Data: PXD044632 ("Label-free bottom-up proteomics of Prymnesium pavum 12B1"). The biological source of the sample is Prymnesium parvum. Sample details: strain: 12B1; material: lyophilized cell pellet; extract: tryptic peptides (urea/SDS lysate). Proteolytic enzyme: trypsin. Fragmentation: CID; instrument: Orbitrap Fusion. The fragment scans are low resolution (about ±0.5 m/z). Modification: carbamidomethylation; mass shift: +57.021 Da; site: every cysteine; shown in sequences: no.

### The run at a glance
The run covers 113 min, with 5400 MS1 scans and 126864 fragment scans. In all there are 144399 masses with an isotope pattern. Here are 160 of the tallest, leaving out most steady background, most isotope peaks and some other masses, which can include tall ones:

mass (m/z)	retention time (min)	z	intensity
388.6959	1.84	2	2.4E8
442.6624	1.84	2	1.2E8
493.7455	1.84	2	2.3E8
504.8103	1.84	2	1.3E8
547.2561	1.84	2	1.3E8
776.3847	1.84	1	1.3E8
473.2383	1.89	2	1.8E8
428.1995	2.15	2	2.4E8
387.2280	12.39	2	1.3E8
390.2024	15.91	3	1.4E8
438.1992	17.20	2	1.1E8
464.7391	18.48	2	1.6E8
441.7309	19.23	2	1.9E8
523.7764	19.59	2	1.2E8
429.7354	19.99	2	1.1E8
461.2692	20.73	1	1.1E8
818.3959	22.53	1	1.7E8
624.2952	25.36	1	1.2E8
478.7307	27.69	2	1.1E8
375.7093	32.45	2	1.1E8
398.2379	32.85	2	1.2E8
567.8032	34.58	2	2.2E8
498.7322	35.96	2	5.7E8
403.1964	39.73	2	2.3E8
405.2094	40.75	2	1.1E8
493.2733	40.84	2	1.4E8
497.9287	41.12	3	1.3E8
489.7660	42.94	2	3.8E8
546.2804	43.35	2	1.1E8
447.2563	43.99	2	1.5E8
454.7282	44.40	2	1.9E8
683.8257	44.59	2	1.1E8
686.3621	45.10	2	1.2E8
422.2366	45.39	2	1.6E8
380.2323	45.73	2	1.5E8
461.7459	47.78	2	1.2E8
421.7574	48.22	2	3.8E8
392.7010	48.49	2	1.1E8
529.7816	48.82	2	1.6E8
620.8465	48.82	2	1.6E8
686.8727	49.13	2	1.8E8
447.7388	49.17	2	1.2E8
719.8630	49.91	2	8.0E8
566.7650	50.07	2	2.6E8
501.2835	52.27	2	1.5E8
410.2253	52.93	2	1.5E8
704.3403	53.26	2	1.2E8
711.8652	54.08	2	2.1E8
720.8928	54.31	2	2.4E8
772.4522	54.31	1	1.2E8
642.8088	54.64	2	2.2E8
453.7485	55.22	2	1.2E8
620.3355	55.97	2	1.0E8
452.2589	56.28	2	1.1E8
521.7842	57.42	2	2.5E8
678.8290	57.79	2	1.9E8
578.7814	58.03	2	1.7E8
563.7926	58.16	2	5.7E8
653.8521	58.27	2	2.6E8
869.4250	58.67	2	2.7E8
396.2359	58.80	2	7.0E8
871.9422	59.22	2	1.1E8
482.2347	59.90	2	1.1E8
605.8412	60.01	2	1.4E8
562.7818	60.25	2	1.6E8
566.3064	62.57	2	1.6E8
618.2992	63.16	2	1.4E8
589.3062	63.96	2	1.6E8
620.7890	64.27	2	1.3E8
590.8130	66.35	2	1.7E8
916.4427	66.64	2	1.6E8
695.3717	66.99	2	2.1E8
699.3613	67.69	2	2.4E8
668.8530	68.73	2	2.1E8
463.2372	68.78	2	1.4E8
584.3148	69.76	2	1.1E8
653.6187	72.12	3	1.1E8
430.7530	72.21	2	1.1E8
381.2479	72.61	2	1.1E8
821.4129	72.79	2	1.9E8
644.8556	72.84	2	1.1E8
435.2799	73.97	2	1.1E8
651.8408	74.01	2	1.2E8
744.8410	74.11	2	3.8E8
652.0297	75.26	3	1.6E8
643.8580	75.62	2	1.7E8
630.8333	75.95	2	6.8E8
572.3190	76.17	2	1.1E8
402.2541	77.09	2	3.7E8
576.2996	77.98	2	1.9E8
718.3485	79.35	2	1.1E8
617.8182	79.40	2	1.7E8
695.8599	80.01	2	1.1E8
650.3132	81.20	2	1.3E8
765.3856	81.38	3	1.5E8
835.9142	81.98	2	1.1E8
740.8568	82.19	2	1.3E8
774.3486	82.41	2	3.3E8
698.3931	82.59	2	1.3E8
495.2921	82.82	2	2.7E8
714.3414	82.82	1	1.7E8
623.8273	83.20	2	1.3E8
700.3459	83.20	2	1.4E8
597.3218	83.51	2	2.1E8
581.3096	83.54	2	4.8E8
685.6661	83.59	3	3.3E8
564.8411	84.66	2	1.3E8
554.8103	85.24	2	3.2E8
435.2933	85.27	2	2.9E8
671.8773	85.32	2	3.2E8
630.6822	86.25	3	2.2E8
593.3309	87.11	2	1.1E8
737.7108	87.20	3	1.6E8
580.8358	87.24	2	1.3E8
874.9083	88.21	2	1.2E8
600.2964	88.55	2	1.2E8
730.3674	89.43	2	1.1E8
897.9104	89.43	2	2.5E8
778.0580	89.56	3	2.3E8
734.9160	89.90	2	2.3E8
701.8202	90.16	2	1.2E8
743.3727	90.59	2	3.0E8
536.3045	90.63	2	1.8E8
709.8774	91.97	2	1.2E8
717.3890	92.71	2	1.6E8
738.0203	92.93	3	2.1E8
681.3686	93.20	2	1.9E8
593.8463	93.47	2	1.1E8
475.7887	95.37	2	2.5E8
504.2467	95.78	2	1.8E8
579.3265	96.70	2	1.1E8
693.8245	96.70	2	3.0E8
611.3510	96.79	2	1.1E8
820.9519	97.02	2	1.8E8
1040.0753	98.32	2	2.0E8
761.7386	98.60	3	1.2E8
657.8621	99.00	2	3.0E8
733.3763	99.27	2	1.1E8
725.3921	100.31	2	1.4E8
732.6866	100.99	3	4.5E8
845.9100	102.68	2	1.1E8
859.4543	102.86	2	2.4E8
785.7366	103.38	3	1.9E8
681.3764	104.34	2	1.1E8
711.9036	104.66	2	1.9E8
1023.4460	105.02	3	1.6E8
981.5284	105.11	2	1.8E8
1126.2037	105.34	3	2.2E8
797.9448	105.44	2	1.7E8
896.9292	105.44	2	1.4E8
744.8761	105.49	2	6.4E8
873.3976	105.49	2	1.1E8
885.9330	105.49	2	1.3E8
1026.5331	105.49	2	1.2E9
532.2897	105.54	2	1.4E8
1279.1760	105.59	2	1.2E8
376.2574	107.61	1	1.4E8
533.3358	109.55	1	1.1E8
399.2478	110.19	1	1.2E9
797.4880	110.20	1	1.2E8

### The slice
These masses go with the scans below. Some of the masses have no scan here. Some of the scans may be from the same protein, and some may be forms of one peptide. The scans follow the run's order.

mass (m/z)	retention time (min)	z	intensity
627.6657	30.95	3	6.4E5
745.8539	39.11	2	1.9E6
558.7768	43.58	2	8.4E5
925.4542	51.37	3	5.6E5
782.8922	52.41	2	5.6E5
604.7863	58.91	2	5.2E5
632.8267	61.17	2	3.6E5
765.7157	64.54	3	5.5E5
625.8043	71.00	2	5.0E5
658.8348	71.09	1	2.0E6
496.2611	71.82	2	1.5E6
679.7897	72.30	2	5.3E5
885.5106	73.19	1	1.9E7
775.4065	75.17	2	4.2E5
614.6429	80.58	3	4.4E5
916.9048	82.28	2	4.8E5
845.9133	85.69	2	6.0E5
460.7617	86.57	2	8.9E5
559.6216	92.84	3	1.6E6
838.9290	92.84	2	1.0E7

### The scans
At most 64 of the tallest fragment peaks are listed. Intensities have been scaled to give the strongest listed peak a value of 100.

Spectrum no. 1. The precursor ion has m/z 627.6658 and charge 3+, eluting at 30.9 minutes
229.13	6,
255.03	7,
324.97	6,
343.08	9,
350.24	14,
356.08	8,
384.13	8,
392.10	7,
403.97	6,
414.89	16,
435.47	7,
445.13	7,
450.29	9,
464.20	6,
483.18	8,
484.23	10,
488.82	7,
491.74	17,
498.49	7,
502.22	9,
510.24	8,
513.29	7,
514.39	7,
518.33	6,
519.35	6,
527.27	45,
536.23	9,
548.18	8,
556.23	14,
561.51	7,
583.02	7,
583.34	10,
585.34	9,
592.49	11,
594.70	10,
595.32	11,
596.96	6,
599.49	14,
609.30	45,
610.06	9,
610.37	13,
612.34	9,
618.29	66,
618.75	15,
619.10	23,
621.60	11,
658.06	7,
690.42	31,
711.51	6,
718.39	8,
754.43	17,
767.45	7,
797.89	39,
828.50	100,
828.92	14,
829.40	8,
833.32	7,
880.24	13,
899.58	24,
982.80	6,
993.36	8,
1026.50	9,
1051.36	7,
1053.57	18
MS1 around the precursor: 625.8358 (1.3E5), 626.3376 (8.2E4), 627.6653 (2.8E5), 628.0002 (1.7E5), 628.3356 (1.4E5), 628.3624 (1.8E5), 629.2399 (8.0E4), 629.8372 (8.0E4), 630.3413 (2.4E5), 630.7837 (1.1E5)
Peak assignments:
414.89	y(8)^2
450.29	y(9)^2
484.23	b(5)-H2O
491.74	b(9)^2
502.22	b(5)
518.33	b(10)-H2O^2
527.27	b(10)^2
612.34	y(12)^2
618.29	y(6)
690.42	y(13)^2
754.43	y(14)^2
797.89	y(15)^2
828.50	y(8)
899.58	y(9)
1053.57	b(10)
Possible peptides: {"ASQSQRPQVAPLQSQGAK": "good, 90%"}

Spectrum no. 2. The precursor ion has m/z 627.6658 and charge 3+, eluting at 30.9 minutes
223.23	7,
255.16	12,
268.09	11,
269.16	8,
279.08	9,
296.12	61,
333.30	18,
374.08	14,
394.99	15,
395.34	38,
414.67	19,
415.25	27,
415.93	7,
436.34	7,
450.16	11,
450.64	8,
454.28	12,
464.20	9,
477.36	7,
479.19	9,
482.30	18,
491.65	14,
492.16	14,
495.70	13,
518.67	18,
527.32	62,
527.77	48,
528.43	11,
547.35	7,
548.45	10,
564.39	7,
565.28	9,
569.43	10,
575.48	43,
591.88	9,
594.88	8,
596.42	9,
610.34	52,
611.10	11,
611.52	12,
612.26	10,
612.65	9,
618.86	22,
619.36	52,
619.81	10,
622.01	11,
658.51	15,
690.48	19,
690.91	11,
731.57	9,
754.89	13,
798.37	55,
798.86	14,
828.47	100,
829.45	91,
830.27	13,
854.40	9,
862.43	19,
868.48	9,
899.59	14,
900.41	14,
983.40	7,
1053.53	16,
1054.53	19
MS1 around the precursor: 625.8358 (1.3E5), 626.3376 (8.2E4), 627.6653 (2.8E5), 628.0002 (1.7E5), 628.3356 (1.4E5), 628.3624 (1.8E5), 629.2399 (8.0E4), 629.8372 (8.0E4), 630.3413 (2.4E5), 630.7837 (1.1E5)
The same precursor as scan 1 and at about the same time. Recurring here: that scan's b(10), b(10)^2, y(8), y(9), y(9)^2, y(13)^2, y(14)^2 and y(15)^2.
Peak assignments:
374.08	b(4)
450.16	y(9)^2
492.16	b(9)^2
527.32	b(10)^2
575.48	y(16)^3 or b(11)^2
622.01	parent-H2O^3
658.51	b(6)
690.48	y(13)^2
731.57	y(7)
754.89	y(14)^2
798.37	y(15)^2
828.47	y(8)
862.43	y(16)^2
899.59	y(9)
1053.53	b(10)
Possible peptides: {"ASQSQRPQVAPLQSQGAK": "firm, 99%"}

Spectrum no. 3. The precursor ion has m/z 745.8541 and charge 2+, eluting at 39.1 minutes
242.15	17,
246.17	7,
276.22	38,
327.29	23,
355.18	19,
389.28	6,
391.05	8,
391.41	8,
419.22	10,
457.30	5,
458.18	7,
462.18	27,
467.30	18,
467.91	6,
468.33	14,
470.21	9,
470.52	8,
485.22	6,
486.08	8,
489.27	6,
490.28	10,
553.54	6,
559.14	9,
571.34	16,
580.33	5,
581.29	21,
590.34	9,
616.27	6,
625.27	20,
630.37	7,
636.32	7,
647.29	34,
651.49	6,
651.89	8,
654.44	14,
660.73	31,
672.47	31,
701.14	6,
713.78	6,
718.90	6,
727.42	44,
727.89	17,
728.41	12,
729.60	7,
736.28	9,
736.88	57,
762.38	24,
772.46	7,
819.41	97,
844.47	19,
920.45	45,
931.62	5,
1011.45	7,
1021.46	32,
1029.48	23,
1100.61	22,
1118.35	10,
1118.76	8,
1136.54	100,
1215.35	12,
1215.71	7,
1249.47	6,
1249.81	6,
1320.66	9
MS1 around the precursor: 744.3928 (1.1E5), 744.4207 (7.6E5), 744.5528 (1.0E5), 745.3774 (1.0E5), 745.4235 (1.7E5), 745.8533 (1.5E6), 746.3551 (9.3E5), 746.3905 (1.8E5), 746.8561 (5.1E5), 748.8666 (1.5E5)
Peak assignments:
242.15	b(3)
276.22	y(2)
327.29	a(4)
355.18	b(4)
391.41	y(3)
462.18	y(4)
470.21	b(5)
571.34	b(6)
590.34	y(5)
616.27	y(12)-H2O^2
625.27	y(12)^2
630.37	y(6)-NH3
647.29	y(6)
651.89	y(13)-H2O^2
654.44	b(7)-H2O
660.73	y(13)^2
672.47	b(7)
736.88	parent-H2O^2
762.38	y(7)
819.41	y(8)
844.47	b(9)
920.45	y(9)
1011.45	b(11)-H2O
1021.46	y(10)
1029.48	b(11)
1100.61	b(12)
1136.54	y(11)
1215.71	b(13)
1249.47	y(12)
1320.66	y(13)
Possible peptides: {"AVAIDTTGDGQADTR": "firm, 99%"}

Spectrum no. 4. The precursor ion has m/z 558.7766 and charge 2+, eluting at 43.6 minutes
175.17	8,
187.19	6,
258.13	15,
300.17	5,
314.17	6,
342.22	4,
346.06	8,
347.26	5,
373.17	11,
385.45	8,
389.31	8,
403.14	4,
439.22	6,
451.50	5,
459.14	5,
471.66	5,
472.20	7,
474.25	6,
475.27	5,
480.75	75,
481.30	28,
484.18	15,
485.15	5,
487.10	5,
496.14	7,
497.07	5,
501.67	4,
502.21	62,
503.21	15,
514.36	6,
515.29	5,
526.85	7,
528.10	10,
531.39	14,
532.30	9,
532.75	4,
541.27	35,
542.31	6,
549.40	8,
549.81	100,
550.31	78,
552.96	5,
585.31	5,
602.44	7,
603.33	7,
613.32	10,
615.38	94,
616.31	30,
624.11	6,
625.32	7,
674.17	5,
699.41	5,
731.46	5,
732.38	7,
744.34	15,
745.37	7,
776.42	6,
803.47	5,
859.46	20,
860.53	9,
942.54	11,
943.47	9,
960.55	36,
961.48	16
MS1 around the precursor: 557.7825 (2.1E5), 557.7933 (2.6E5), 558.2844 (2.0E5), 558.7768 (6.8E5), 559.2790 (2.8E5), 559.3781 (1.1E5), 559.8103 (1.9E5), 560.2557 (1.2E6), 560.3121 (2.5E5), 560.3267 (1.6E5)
Peak assignments:
175.17	y(1)
258.13	b(3)
373.17	b(4)
389.31	y(3)
474.25	a(5)
480.75	y(8)^2
484.18	b(5)-H2O
485.15	b(5)-H2O+i
502.21	b(5)
503.21	b(5)+i
549.81	parent-H2O^2
615.38	y(5)
616.31	y(5)+i
744.34	y(6)
745.37	y(6)+i
859.46	y(7)
860.53	y(7)+i
942.54	b(9)
960.55	y(8)
961.48	y(8)+i
Possible peptides: {"GVTDEPETLR": "firm, 99%"}

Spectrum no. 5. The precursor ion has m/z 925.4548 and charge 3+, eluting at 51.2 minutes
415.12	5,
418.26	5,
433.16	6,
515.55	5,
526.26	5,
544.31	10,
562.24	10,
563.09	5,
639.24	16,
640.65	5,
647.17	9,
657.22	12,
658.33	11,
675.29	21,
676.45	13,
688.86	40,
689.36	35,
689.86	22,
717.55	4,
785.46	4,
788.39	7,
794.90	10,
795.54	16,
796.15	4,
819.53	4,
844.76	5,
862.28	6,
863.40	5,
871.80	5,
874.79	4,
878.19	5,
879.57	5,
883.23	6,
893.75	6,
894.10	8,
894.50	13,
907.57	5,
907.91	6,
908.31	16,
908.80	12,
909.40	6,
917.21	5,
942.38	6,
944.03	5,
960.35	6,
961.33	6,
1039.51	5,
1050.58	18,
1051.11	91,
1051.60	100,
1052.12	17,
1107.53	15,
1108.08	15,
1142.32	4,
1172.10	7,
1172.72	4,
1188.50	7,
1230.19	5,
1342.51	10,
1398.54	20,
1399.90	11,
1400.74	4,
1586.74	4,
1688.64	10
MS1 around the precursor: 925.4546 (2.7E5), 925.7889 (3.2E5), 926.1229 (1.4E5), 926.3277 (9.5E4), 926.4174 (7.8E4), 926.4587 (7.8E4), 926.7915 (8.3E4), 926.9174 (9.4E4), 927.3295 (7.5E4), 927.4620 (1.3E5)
Peak assignments: -
Possible peptides: not identified

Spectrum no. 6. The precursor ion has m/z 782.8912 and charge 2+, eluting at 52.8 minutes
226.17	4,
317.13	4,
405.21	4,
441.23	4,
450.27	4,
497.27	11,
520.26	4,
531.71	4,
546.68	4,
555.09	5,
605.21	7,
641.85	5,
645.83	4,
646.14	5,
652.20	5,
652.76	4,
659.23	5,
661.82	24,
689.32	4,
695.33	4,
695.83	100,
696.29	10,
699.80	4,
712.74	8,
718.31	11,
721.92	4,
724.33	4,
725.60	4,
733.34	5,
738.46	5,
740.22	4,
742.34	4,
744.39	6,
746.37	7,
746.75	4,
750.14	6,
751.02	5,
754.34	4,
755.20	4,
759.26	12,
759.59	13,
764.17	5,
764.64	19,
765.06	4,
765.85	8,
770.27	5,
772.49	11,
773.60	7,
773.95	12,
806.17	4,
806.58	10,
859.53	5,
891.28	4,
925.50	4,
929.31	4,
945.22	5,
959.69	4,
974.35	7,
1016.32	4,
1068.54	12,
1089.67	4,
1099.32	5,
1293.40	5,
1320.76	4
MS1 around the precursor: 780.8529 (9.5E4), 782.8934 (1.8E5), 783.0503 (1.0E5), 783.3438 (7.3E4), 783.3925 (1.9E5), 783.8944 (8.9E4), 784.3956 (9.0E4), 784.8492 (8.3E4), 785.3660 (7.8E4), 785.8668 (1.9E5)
Peak assignments:
405.21	y(3)
497.27	b(5)
689.32	b(7)-H2O
695.83	y(13)^2
742.34	y(7)-NH3
759.59	y(7)
773.95	parent-H2O^2
806.58	b(8)
1068.54	y(10)
1089.67	b(11)
Possible peptides: {"SSPPQPIVPADAEEK": "firm, 99%"}

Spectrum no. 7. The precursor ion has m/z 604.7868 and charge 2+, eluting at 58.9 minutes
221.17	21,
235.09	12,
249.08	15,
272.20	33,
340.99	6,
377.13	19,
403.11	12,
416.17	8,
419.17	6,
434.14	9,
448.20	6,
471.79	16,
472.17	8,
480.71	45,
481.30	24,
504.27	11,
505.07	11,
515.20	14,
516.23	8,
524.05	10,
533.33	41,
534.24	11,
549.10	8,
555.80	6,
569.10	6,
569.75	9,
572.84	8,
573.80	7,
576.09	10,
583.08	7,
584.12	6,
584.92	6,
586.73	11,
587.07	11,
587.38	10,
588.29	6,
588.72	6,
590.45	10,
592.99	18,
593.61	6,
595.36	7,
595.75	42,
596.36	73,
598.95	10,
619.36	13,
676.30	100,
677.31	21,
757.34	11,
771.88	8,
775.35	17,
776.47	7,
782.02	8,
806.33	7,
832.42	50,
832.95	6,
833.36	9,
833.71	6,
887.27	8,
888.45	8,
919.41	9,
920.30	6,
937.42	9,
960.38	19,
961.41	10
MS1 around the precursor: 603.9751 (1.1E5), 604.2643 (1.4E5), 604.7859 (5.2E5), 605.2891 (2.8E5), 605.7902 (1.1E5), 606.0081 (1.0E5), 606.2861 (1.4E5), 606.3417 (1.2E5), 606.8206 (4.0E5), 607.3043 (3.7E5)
Peak assignments:
221.17	a(2)
249.08	b(2)
272.20	y(2)
377.13	b(3)
403.11	y(3)
416.17	b(4)-H2O
434.14	b(4)
480.71	y(9)^2
504.27	y(4)
515.20	b(5)-H2O
533.33	b(5)
534.24	b(5)+i
595.75	parent-H2O^2
619.36	y(5)
676.30	y(6)
677.31	y(6)+i
757.34	y(7)-H2O
775.35	y(7)
776.47	y(7)+i
806.33	b(8)
832.42	y(8)
919.41	b(9)-H2O
937.42	b(9)
960.38	y(9)
961.41	y(9)+i
Possible peptides: {"TFQGVGDTMPR": "firm, 99%"}

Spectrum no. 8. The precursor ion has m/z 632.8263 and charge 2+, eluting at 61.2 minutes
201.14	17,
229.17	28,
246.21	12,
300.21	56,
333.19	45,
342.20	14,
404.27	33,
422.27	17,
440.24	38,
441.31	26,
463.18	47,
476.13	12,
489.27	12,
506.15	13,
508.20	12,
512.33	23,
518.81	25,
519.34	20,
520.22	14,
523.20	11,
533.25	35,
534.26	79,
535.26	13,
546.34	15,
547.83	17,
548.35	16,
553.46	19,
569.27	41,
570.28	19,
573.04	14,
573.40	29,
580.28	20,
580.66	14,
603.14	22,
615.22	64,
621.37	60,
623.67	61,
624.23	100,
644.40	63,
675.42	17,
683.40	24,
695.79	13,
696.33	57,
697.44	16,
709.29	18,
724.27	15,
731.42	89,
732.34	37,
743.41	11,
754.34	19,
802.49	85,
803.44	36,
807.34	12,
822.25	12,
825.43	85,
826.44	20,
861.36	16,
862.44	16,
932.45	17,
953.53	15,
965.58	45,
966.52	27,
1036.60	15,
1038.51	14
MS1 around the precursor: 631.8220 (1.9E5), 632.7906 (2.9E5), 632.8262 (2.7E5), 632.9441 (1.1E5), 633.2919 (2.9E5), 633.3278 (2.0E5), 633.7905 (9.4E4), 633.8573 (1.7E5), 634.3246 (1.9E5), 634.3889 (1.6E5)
Peak assignments:
201.14	a(2)
229.17	b(2)
300.21	b(3)
463.18	b(4)
518.81	y(10)^2
534.26	b(5)
535.26	b(5)+i
621.37	b(6)
624.23	parent-H2O^2
644.40	y(6)
731.42	y(7)
732.34	y(7)+i
802.49	y(8)
803.44	y(8)+i
965.58	y(9)
966.52	y(9)+i
1036.60	y(10)
Possible peptides: {"DLAYASPATVTR": "firm, 99%"}

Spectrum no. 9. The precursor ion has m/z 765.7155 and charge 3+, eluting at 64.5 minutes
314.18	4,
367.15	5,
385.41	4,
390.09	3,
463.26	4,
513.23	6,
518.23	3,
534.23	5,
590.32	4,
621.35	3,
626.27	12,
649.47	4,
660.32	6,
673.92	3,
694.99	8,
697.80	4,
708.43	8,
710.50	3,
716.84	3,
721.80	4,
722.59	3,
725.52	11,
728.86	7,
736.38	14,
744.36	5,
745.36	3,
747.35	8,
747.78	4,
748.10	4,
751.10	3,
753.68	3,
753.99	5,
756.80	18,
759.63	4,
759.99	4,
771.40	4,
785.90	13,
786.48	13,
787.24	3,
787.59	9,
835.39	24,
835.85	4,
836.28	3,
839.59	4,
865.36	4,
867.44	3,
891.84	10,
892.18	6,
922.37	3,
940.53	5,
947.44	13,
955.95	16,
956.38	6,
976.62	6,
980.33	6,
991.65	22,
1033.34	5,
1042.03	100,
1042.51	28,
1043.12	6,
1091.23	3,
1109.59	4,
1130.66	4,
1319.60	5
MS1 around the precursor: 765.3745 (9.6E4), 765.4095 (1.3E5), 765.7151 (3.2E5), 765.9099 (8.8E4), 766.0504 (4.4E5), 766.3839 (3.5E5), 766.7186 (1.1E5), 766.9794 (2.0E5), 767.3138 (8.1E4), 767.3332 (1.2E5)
Peak assignments:
314.18	b(3)
385.41	b(4)
463.26	y(4)
513.23	b(5)
534.23	y(5)
626.27	b(6)
660.32	y(12)^2
708.43	b(7)-NH3
725.52	b(7)
728.86	y(13)^2
736.38	y(7)
785.90	y(14)^2
835.39	y(15)^2
839.59	b(8)
865.36	y(8)
891.84	y(16)^2
947.44	y(17)-NH3^2 or y(17)-H2O^2
955.95	y(17)^2
976.62	b(9)
980.33	y(9)
991.65	y(18)^2
1042.03	y(19)^2
1109.59	y(10)
1319.60	y(12)
Possible peptides: {"IVTAQIVNHPLEDESDASQTK": "firm, 99%"}

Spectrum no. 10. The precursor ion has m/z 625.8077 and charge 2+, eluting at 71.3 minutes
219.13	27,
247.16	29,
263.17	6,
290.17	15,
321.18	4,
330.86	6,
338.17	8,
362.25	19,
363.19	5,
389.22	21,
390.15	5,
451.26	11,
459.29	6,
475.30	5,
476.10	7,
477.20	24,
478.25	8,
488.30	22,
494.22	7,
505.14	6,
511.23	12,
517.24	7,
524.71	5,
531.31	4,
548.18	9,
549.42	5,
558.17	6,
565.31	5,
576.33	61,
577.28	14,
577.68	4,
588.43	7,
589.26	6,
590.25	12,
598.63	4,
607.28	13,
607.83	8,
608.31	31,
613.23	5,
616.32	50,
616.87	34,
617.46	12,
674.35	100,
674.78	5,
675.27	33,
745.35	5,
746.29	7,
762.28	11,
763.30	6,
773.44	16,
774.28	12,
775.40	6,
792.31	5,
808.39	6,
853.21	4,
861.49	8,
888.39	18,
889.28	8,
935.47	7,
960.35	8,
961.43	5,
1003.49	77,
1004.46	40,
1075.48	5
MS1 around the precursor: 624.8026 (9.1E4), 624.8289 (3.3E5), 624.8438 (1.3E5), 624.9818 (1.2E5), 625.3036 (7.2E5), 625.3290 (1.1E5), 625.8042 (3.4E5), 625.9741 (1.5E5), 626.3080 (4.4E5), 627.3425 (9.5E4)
Peak assignments:
219.13	a(2)
247.16	b(2)
290.17	y(2)
362.25	b(3)
363.19	b(3)+i
389.22	y(3)
390.15	y(3)+i
459.29	b(4)-H2O
477.20	b(4)
478.25	b(4)+i
488.30	y(4)
576.33	b(5)
577.28	b(5)+i
616.32	parent-H2O^2
674.35	y(6)
762.28	b(7)
763.30	b(7)+i
773.44	y(7)
861.49	b(8)
888.39	y(8)
889.28	y(8)+i
960.35	b(9)
961.43	b(9)+i
1003.49	y(9)
1004.46	y(9)+i
1075.48	b(10)
Possible peptides: {"FVDDVGEVVDR via the M+1 peak": "firm, 99%"}

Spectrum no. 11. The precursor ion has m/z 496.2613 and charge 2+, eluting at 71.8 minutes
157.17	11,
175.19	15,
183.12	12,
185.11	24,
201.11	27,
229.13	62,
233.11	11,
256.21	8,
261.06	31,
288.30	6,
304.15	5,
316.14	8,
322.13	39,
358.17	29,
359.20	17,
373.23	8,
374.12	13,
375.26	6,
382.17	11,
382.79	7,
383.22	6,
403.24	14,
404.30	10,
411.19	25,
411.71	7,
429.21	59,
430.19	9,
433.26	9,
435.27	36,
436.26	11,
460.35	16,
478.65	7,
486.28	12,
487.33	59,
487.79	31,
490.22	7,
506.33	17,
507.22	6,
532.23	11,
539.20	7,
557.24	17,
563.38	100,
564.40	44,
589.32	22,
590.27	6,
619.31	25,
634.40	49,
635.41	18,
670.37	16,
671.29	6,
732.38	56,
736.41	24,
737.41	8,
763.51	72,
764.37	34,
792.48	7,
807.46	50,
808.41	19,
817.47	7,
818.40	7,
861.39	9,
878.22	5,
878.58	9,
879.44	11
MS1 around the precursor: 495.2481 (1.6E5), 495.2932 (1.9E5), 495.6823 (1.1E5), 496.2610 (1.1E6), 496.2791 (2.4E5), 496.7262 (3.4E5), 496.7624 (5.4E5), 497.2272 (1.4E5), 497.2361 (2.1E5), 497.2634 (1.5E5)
Peak assignments:
157.17	y(1)-H2O
175.19	y(1)
201.11	a(2)
229.13	b(2)
304.15	y(2)-H2O
322.13	y(2)
358.17	b(3)
373.23	y(7)-H2O^2
382.17	y(7)^2
411.19	b(4)-H2O
429.21	b(4)
430.19	b(4)+i
435.27	y(3)
436.26	y(3)+i
486.28	b(5)
487.33	parent-H2O^2
506.33	y(4)
507.22	y(4)+i
539.20	b(6)-H2O
557.24	b(6)
563.38	y(5)
564.40	y(5)+i
634.40	y(6)
635.41	y(6)+i
670.37	b(7)
671.29	b(7)+i
763.51	y(7)
764.37	y(7)+i
817.47	b(8)
861.39	y(8)-NH3
878.58	y(8)
Possible peptides: {"LDEAGALFR": "firm, 99%"}

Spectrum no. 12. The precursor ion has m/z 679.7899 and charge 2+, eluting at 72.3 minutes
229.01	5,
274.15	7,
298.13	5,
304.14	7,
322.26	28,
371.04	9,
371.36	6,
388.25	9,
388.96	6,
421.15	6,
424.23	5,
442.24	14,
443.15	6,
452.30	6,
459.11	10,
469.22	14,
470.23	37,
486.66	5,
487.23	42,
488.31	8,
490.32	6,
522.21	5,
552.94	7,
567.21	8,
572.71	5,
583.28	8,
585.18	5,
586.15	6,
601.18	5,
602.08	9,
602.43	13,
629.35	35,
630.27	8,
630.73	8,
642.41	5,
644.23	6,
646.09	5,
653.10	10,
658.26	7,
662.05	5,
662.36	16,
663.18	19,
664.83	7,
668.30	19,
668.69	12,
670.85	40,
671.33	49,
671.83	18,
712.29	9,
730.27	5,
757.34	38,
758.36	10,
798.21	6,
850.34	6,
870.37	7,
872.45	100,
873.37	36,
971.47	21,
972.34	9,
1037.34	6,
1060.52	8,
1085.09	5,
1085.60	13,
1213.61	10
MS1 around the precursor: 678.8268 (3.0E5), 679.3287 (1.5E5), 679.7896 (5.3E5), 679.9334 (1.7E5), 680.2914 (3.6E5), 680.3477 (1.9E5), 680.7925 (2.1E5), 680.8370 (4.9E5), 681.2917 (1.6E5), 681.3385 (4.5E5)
Peak assignments:
274.15	b(3)
322.26	y(2)
388.25	b(4)
452.30	y(3)-NH3
469.22	y(3) or b(5)-H2O
470.23	b(5)-NH3
487.23	b(5)
488.31	b(5)+i
585.18	b(6)-NH3
602.43	b(6)
629.35	y(4)
630.27	y(4)+i
670.85	parent-H2O^2
712.29	b(7)-H2O
730.27	b(7)
757.34	y(5)
758.36	y(5)+i
872.45	y(6)
873.37	y(6)+i
971.47	y(7)
972.34	y(7)+i
1037.34	b(9)
1085.60	y(8)
Possible peptides: {"TGDNVDQCFFR": "firm, 99%"}

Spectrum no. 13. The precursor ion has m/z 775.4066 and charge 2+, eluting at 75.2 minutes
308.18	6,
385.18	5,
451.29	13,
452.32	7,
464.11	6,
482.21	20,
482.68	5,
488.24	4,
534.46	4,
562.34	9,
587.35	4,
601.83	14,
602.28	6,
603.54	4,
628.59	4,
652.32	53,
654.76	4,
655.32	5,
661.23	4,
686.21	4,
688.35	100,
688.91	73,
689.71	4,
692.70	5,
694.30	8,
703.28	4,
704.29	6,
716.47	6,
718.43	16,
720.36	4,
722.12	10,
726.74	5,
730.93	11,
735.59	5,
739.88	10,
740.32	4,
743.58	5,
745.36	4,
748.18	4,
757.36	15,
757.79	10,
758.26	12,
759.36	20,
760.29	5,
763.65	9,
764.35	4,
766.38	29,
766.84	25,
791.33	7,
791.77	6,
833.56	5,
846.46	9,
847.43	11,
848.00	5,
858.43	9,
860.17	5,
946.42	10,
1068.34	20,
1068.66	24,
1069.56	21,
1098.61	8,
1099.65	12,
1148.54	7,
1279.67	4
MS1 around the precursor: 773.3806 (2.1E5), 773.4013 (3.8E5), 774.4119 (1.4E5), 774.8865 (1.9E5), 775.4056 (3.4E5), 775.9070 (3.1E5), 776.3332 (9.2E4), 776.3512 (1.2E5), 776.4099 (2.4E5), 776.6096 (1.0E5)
Peak assignments: -
Possible peptides: no confident match

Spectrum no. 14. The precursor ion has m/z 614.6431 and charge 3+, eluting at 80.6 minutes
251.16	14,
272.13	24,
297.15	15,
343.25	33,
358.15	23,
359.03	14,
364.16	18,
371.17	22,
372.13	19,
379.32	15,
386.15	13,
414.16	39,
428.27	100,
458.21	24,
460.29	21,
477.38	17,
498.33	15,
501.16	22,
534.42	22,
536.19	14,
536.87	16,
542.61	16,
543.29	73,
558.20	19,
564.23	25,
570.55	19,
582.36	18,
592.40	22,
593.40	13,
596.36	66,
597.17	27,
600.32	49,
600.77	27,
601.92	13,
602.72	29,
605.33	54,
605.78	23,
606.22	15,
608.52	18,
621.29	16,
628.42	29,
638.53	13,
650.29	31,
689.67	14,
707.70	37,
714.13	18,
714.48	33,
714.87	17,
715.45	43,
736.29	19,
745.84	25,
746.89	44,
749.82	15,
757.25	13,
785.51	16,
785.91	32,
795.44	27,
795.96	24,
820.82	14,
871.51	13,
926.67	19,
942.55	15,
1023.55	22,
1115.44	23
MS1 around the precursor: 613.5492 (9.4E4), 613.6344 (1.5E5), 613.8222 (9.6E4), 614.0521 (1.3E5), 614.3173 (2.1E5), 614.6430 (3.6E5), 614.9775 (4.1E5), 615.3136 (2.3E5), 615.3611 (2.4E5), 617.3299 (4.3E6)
Peak assignments:
272.13	y(2)
371.17	y(3)
428.27	y(4)
543.29	y(5)
558.20	b(10)^2
650.29	b(12)^2
707.70	b(13)^2
736.29	b(14)^2
785.91	b(15)^2
871.51	b(8)
1115.44	b(10)
Possible peptides: {"SGLEQDKIDEIADGVPR": "good, 90%"}

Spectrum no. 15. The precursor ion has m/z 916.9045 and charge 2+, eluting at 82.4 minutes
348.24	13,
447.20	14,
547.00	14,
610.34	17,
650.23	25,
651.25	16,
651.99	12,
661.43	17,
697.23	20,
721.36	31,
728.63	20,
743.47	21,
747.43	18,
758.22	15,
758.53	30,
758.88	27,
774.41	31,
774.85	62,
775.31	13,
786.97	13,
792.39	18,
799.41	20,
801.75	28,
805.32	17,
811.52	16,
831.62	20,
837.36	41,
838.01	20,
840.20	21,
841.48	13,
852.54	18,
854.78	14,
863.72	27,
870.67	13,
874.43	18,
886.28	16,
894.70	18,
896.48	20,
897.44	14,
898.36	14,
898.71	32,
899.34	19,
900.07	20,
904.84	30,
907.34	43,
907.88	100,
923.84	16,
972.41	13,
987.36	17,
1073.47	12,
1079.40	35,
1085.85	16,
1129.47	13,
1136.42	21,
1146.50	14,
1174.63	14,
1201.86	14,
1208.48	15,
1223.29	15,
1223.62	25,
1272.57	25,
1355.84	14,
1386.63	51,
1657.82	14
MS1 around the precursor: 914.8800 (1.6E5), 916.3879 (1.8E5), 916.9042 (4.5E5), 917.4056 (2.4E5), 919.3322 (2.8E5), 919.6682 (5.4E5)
Peak assignments:
348.24	b(3)
447.20	b(4)
610.34	b(5)
697.23	b(6)
743.47	y(13)^2
747.43	y(7)
907.34	y(8)
907.88	parent-H2O^2
1136.42	y(10)
1223.62	y(11)
1272.57	b(11)
1386.63	y(12)
Possible peptides: {"AEFVYSDNCSVLDTGR": "good, 90%"}

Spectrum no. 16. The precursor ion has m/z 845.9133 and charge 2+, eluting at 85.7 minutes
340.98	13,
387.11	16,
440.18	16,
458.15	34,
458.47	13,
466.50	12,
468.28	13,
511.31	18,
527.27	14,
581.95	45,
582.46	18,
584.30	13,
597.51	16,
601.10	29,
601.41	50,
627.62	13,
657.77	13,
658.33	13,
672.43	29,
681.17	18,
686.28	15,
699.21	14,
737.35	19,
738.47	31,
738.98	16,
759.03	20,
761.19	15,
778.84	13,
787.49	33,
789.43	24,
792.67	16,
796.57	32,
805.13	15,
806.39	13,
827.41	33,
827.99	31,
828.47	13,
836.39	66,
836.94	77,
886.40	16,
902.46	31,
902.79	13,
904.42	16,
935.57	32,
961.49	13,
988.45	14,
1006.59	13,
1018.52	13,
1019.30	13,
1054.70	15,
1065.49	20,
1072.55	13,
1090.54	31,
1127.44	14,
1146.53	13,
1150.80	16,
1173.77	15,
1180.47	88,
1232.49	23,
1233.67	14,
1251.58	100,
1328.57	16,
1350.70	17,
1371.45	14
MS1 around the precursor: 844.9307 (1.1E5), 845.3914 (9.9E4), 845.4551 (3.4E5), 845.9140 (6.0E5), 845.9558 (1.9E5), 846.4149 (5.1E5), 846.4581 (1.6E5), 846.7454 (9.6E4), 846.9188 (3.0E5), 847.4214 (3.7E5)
Peak assignments:
440.18	b(5)
511.31	b(6)
584.30	y(5)-NH3
601.41	y(5)
672.43	y(6)
787.49	y(7)
789.43	b(8)
796.57	y(15)^2
836.94	parent-H2O^2
886.40	b(9)-H2O
902.46	y(8)
904.42	b(9)
1065.49	y(9)
1072.55	b(11)-H2O
1090.54	b(11)
1180.47	y(10)
1251.58	y(11)
1350.70	y(12)
Possible peptides: {"VGLAVADYDDAPSLER": "firm, 99%"}

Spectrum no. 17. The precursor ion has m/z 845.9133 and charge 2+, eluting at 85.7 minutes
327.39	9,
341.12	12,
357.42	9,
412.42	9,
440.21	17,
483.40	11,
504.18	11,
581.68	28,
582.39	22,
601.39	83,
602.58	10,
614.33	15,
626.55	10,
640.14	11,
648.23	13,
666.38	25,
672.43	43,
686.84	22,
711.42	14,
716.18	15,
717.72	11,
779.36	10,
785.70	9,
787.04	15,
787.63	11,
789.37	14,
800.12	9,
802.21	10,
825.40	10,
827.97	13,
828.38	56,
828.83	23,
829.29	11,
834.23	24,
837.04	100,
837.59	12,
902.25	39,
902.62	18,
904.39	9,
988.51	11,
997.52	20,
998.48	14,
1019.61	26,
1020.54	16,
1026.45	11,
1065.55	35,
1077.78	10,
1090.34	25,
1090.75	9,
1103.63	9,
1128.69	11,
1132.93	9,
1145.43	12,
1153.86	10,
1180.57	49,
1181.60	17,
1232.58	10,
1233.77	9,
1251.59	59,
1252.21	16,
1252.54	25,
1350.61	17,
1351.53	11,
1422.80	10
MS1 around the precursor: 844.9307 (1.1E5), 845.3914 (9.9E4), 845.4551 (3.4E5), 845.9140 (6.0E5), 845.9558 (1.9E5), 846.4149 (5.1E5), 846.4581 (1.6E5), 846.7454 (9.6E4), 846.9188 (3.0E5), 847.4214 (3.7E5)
Same precursor as scan 16 and at about the same time. Shared peaks include scan 16's b(11), y(5), y(6), y(8), y(9), y(10), y(11) and y(12).
Peak assignments:
341.12	b(4)
412.42	a(5)
440.21	b(5)
483.40	a(6)
504.18	y(4)
601.39	y(5)
602.58	y(5)+i
626.55	b(7) or y(11)^2
672.43	y(6)
711.42	y(13)^2
787.63	y(7) or y(15)-H2O^2
789.37	b(8)
837.04	parent-H2O^2
902.25	y(8)
904.39	b(9)
1019.61	b(10)
1020.54	b(10)+i
1065.55	y(9)
1090.75	b(11)
1180.57	y(10)
1181.60	y(10)+i
1251.59	y(11)
1350.61	y(12)
1351.53	y(12)+i
Possible peptides: {"VGLAVADYDDAPSLER": "firm, 99%"}

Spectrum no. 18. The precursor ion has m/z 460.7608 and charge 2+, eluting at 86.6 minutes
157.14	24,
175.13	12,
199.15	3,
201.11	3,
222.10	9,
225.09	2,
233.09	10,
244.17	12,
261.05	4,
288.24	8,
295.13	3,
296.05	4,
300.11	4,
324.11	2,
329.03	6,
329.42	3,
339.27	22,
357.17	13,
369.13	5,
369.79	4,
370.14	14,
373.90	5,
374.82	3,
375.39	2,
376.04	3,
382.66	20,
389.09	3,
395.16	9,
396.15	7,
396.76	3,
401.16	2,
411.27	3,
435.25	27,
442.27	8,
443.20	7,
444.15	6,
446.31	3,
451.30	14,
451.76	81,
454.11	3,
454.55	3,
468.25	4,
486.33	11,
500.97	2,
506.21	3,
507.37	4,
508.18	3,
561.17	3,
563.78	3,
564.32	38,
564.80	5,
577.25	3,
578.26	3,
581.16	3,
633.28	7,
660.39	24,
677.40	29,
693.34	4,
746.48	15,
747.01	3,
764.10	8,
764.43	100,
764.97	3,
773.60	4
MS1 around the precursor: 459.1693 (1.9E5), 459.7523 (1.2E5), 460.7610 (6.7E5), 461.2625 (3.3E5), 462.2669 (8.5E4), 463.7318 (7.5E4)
Peak assignments:
157.14	b(2)
175.13	y(1)
244.17	b(3)
288.24	y(2)
339.27	y(5)^2 or b(4)-H2O
357.17	b(4)
382.66	y(6)^2
435.25	y(3)
451.76	parent-H2O^2
468.25	b(5)-H2O
486.33	b(5)
564.32	y(4)
633.28	b(6)
660.39	y(5)-NH3
677.40	y(5)
746.48	b(7)
764.43	y(6)
Possible peptides: {"GVSLEFLR": "firm, 99%"}

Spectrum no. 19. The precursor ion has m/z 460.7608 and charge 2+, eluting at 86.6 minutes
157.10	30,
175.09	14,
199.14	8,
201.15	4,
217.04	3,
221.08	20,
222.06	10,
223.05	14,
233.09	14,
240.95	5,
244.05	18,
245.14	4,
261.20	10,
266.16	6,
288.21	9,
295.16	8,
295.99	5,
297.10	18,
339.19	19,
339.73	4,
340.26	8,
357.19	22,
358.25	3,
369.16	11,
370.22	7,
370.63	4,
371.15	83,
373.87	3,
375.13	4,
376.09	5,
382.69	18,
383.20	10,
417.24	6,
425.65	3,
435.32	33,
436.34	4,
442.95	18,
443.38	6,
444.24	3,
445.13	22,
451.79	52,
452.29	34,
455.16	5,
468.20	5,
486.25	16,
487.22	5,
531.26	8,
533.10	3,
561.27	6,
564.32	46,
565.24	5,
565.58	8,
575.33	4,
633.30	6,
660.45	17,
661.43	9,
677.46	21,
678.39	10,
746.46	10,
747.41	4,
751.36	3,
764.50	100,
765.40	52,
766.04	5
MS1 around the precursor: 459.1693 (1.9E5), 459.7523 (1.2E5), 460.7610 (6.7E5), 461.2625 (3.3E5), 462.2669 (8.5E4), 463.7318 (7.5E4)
Same precursor as scan 18 and at about the same time. Shared peaks include scan 18's b(7), y(1), y(2), y(3), y(4), y(5), y(6) and y(6)^2.
Peak assignments:
157.10	b(2)
175.09	y(1)
244.05	b(3)
288.21	y(2)
339.19	b(4)-H2O or y(5)^2
357.19	b(4)
358.25	b(4)+i
382.69	y(6)^2
417.24	y(3)-H2O
435.32	y(3)
436.34	y(3)+i
451.79	parent-H2O^2
468.20	b(5)-H2O
486.25	b(5)
487.22	b(5)+i
564.32	y(4)
565.24	y(4)+i
633.30	b(6)
677.46	y(5)
678.39	y(5)+i
746.46	b(7)
764.50	y(6)
765.40	y(6)+i
Possible peptides: {"GVSLEFLR": "firm, 99%"}

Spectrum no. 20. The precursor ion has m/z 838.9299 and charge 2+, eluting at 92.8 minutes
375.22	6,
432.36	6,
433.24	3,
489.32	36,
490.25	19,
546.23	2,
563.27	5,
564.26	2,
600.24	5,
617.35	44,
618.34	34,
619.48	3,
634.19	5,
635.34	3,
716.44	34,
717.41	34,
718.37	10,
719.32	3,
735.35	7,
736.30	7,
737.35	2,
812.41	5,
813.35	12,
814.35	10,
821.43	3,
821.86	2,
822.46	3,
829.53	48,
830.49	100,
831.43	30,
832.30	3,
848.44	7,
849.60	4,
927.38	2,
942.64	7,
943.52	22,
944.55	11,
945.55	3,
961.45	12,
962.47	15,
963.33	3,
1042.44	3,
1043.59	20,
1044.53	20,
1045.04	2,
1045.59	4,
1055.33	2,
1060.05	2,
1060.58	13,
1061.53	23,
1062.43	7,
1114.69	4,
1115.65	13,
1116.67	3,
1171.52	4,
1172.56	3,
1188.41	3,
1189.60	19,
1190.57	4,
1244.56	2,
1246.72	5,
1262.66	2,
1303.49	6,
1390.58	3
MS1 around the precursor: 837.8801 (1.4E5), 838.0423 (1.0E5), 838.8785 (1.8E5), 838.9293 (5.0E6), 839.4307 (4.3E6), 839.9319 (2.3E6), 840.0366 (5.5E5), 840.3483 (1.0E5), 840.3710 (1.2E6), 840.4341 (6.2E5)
Peak assignments:
375.22	y(3)
432.36	y(4)
489.32	y(5)
546.23	b(5)-NH3
563.27	b(5)
617.35	y(6)
634.19	b(6)
716.44	y(7)
735.35	b(7)
812.41	y(8)-NH3
829.53	y(8)
848.44	b(8)
849.60	b(8)+i
942.64	y(9)
943.52	b(9)-H2O
944.55	b(9)-H2O+i
961.45	b(9)
1043.59	y(10) or b(10)-NH3
1060.58	b(10)
1114.69	y(11)
1171.52	b(11)-NH3
1172.56	b(11)-NH3+i
Possible peptides: {"GFNDEATILVQGGSLR": "firm, 99%"}

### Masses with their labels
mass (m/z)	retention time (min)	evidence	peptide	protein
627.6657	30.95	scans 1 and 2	ASQSQRPQVAPLQSQGAK	histidine kinase (A0AB34J6B6)
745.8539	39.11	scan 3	AVAIDTTGDGQADTR	EF-hand domain-containing protein (A0AB34ILX2)
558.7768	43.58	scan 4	GVTDEPETLR	histidine kinase (A0AB34J6B6)
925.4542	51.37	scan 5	no label	-
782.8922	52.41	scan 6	SSPPQPIVPADAEEK	Uncharacterized protein (A0AB34IE14)
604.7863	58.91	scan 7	TFQGVGDTMPR	Ras-related protein Rab-28 (A0AB34K0Z2)
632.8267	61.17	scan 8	DLAYASPATVTR	Uncharacterized protein (A0AB34JM46)
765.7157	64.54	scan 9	IVTAQIVNHPLEDESDASQTK	Ras-related protein Rab-28 (A0AB34K0Z2)
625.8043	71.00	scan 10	FVDDVGEVVDR via the M+1 peak	Uncharacterized protein (A0AB34JM46)
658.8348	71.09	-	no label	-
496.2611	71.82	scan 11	LDEAGALFR	Uncharacterized protein (A0AB34IE14)
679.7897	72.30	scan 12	TGDNVDQCFFR	Ras-related protein Rab-28 (A0AB34K0Z2)
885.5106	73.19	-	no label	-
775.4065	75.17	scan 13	no label	-
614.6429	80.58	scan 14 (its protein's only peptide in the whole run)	SGLEQDKIDEIADGVPR	Cytochrome c oxidase assembly protein COX15 (A0AB34JGW8) (rests on one peptide)
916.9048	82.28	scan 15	AEFVYSDNCSVLDTGR	Uncharacterized protein (A0AB34JM46)
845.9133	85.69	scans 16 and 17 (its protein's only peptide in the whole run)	VGLAVADYDDAPSLER	Saccharopine dehydrogenase NADP binding domain-containing protein (A0AB34JEL1) (rests on one peptide)
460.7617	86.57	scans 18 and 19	GVSLEFLR	Uncharacterized protein (A0AB34IE14)
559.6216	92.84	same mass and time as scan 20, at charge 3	GFNDEATILVQGGSLR	Uncharacterized protein (A0AB34J8D8)
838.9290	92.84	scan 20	GFNDEATILVQGGSLR	Uncharacterized protein (A0AB34J8D8)

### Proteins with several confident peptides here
- Scans 1, 2 and 4: 2 peptides of histidine kinase (AB1Y20_005462, A0AB34J6B6). These scans cover residues 853-880 of its 1063 residues.
- Scans 6, 11, 18 and 19: 3 peptides of Uncharacterized protein (AB1Y20_016529, A0AB34IE14). These scans cover residues 42-56, 546-553 and 909-917 of its 1348 residues.
- Scans 7, 9 and 12: 3 peptides of Ras-related protein Rab-28 (AB1Y20_015291, A0AB34K0Z2). These scans cover residues 146-156, 195-205 and 226-246 of its 264 residues.
- Scans 8, 10 and 15: 3 peptides of Uncharacterized protein (AB1Y20_021623, A0AB34JM46). These scans cover residues 289-304, 1207-1217 and 2068-2079 of its 4358 residues.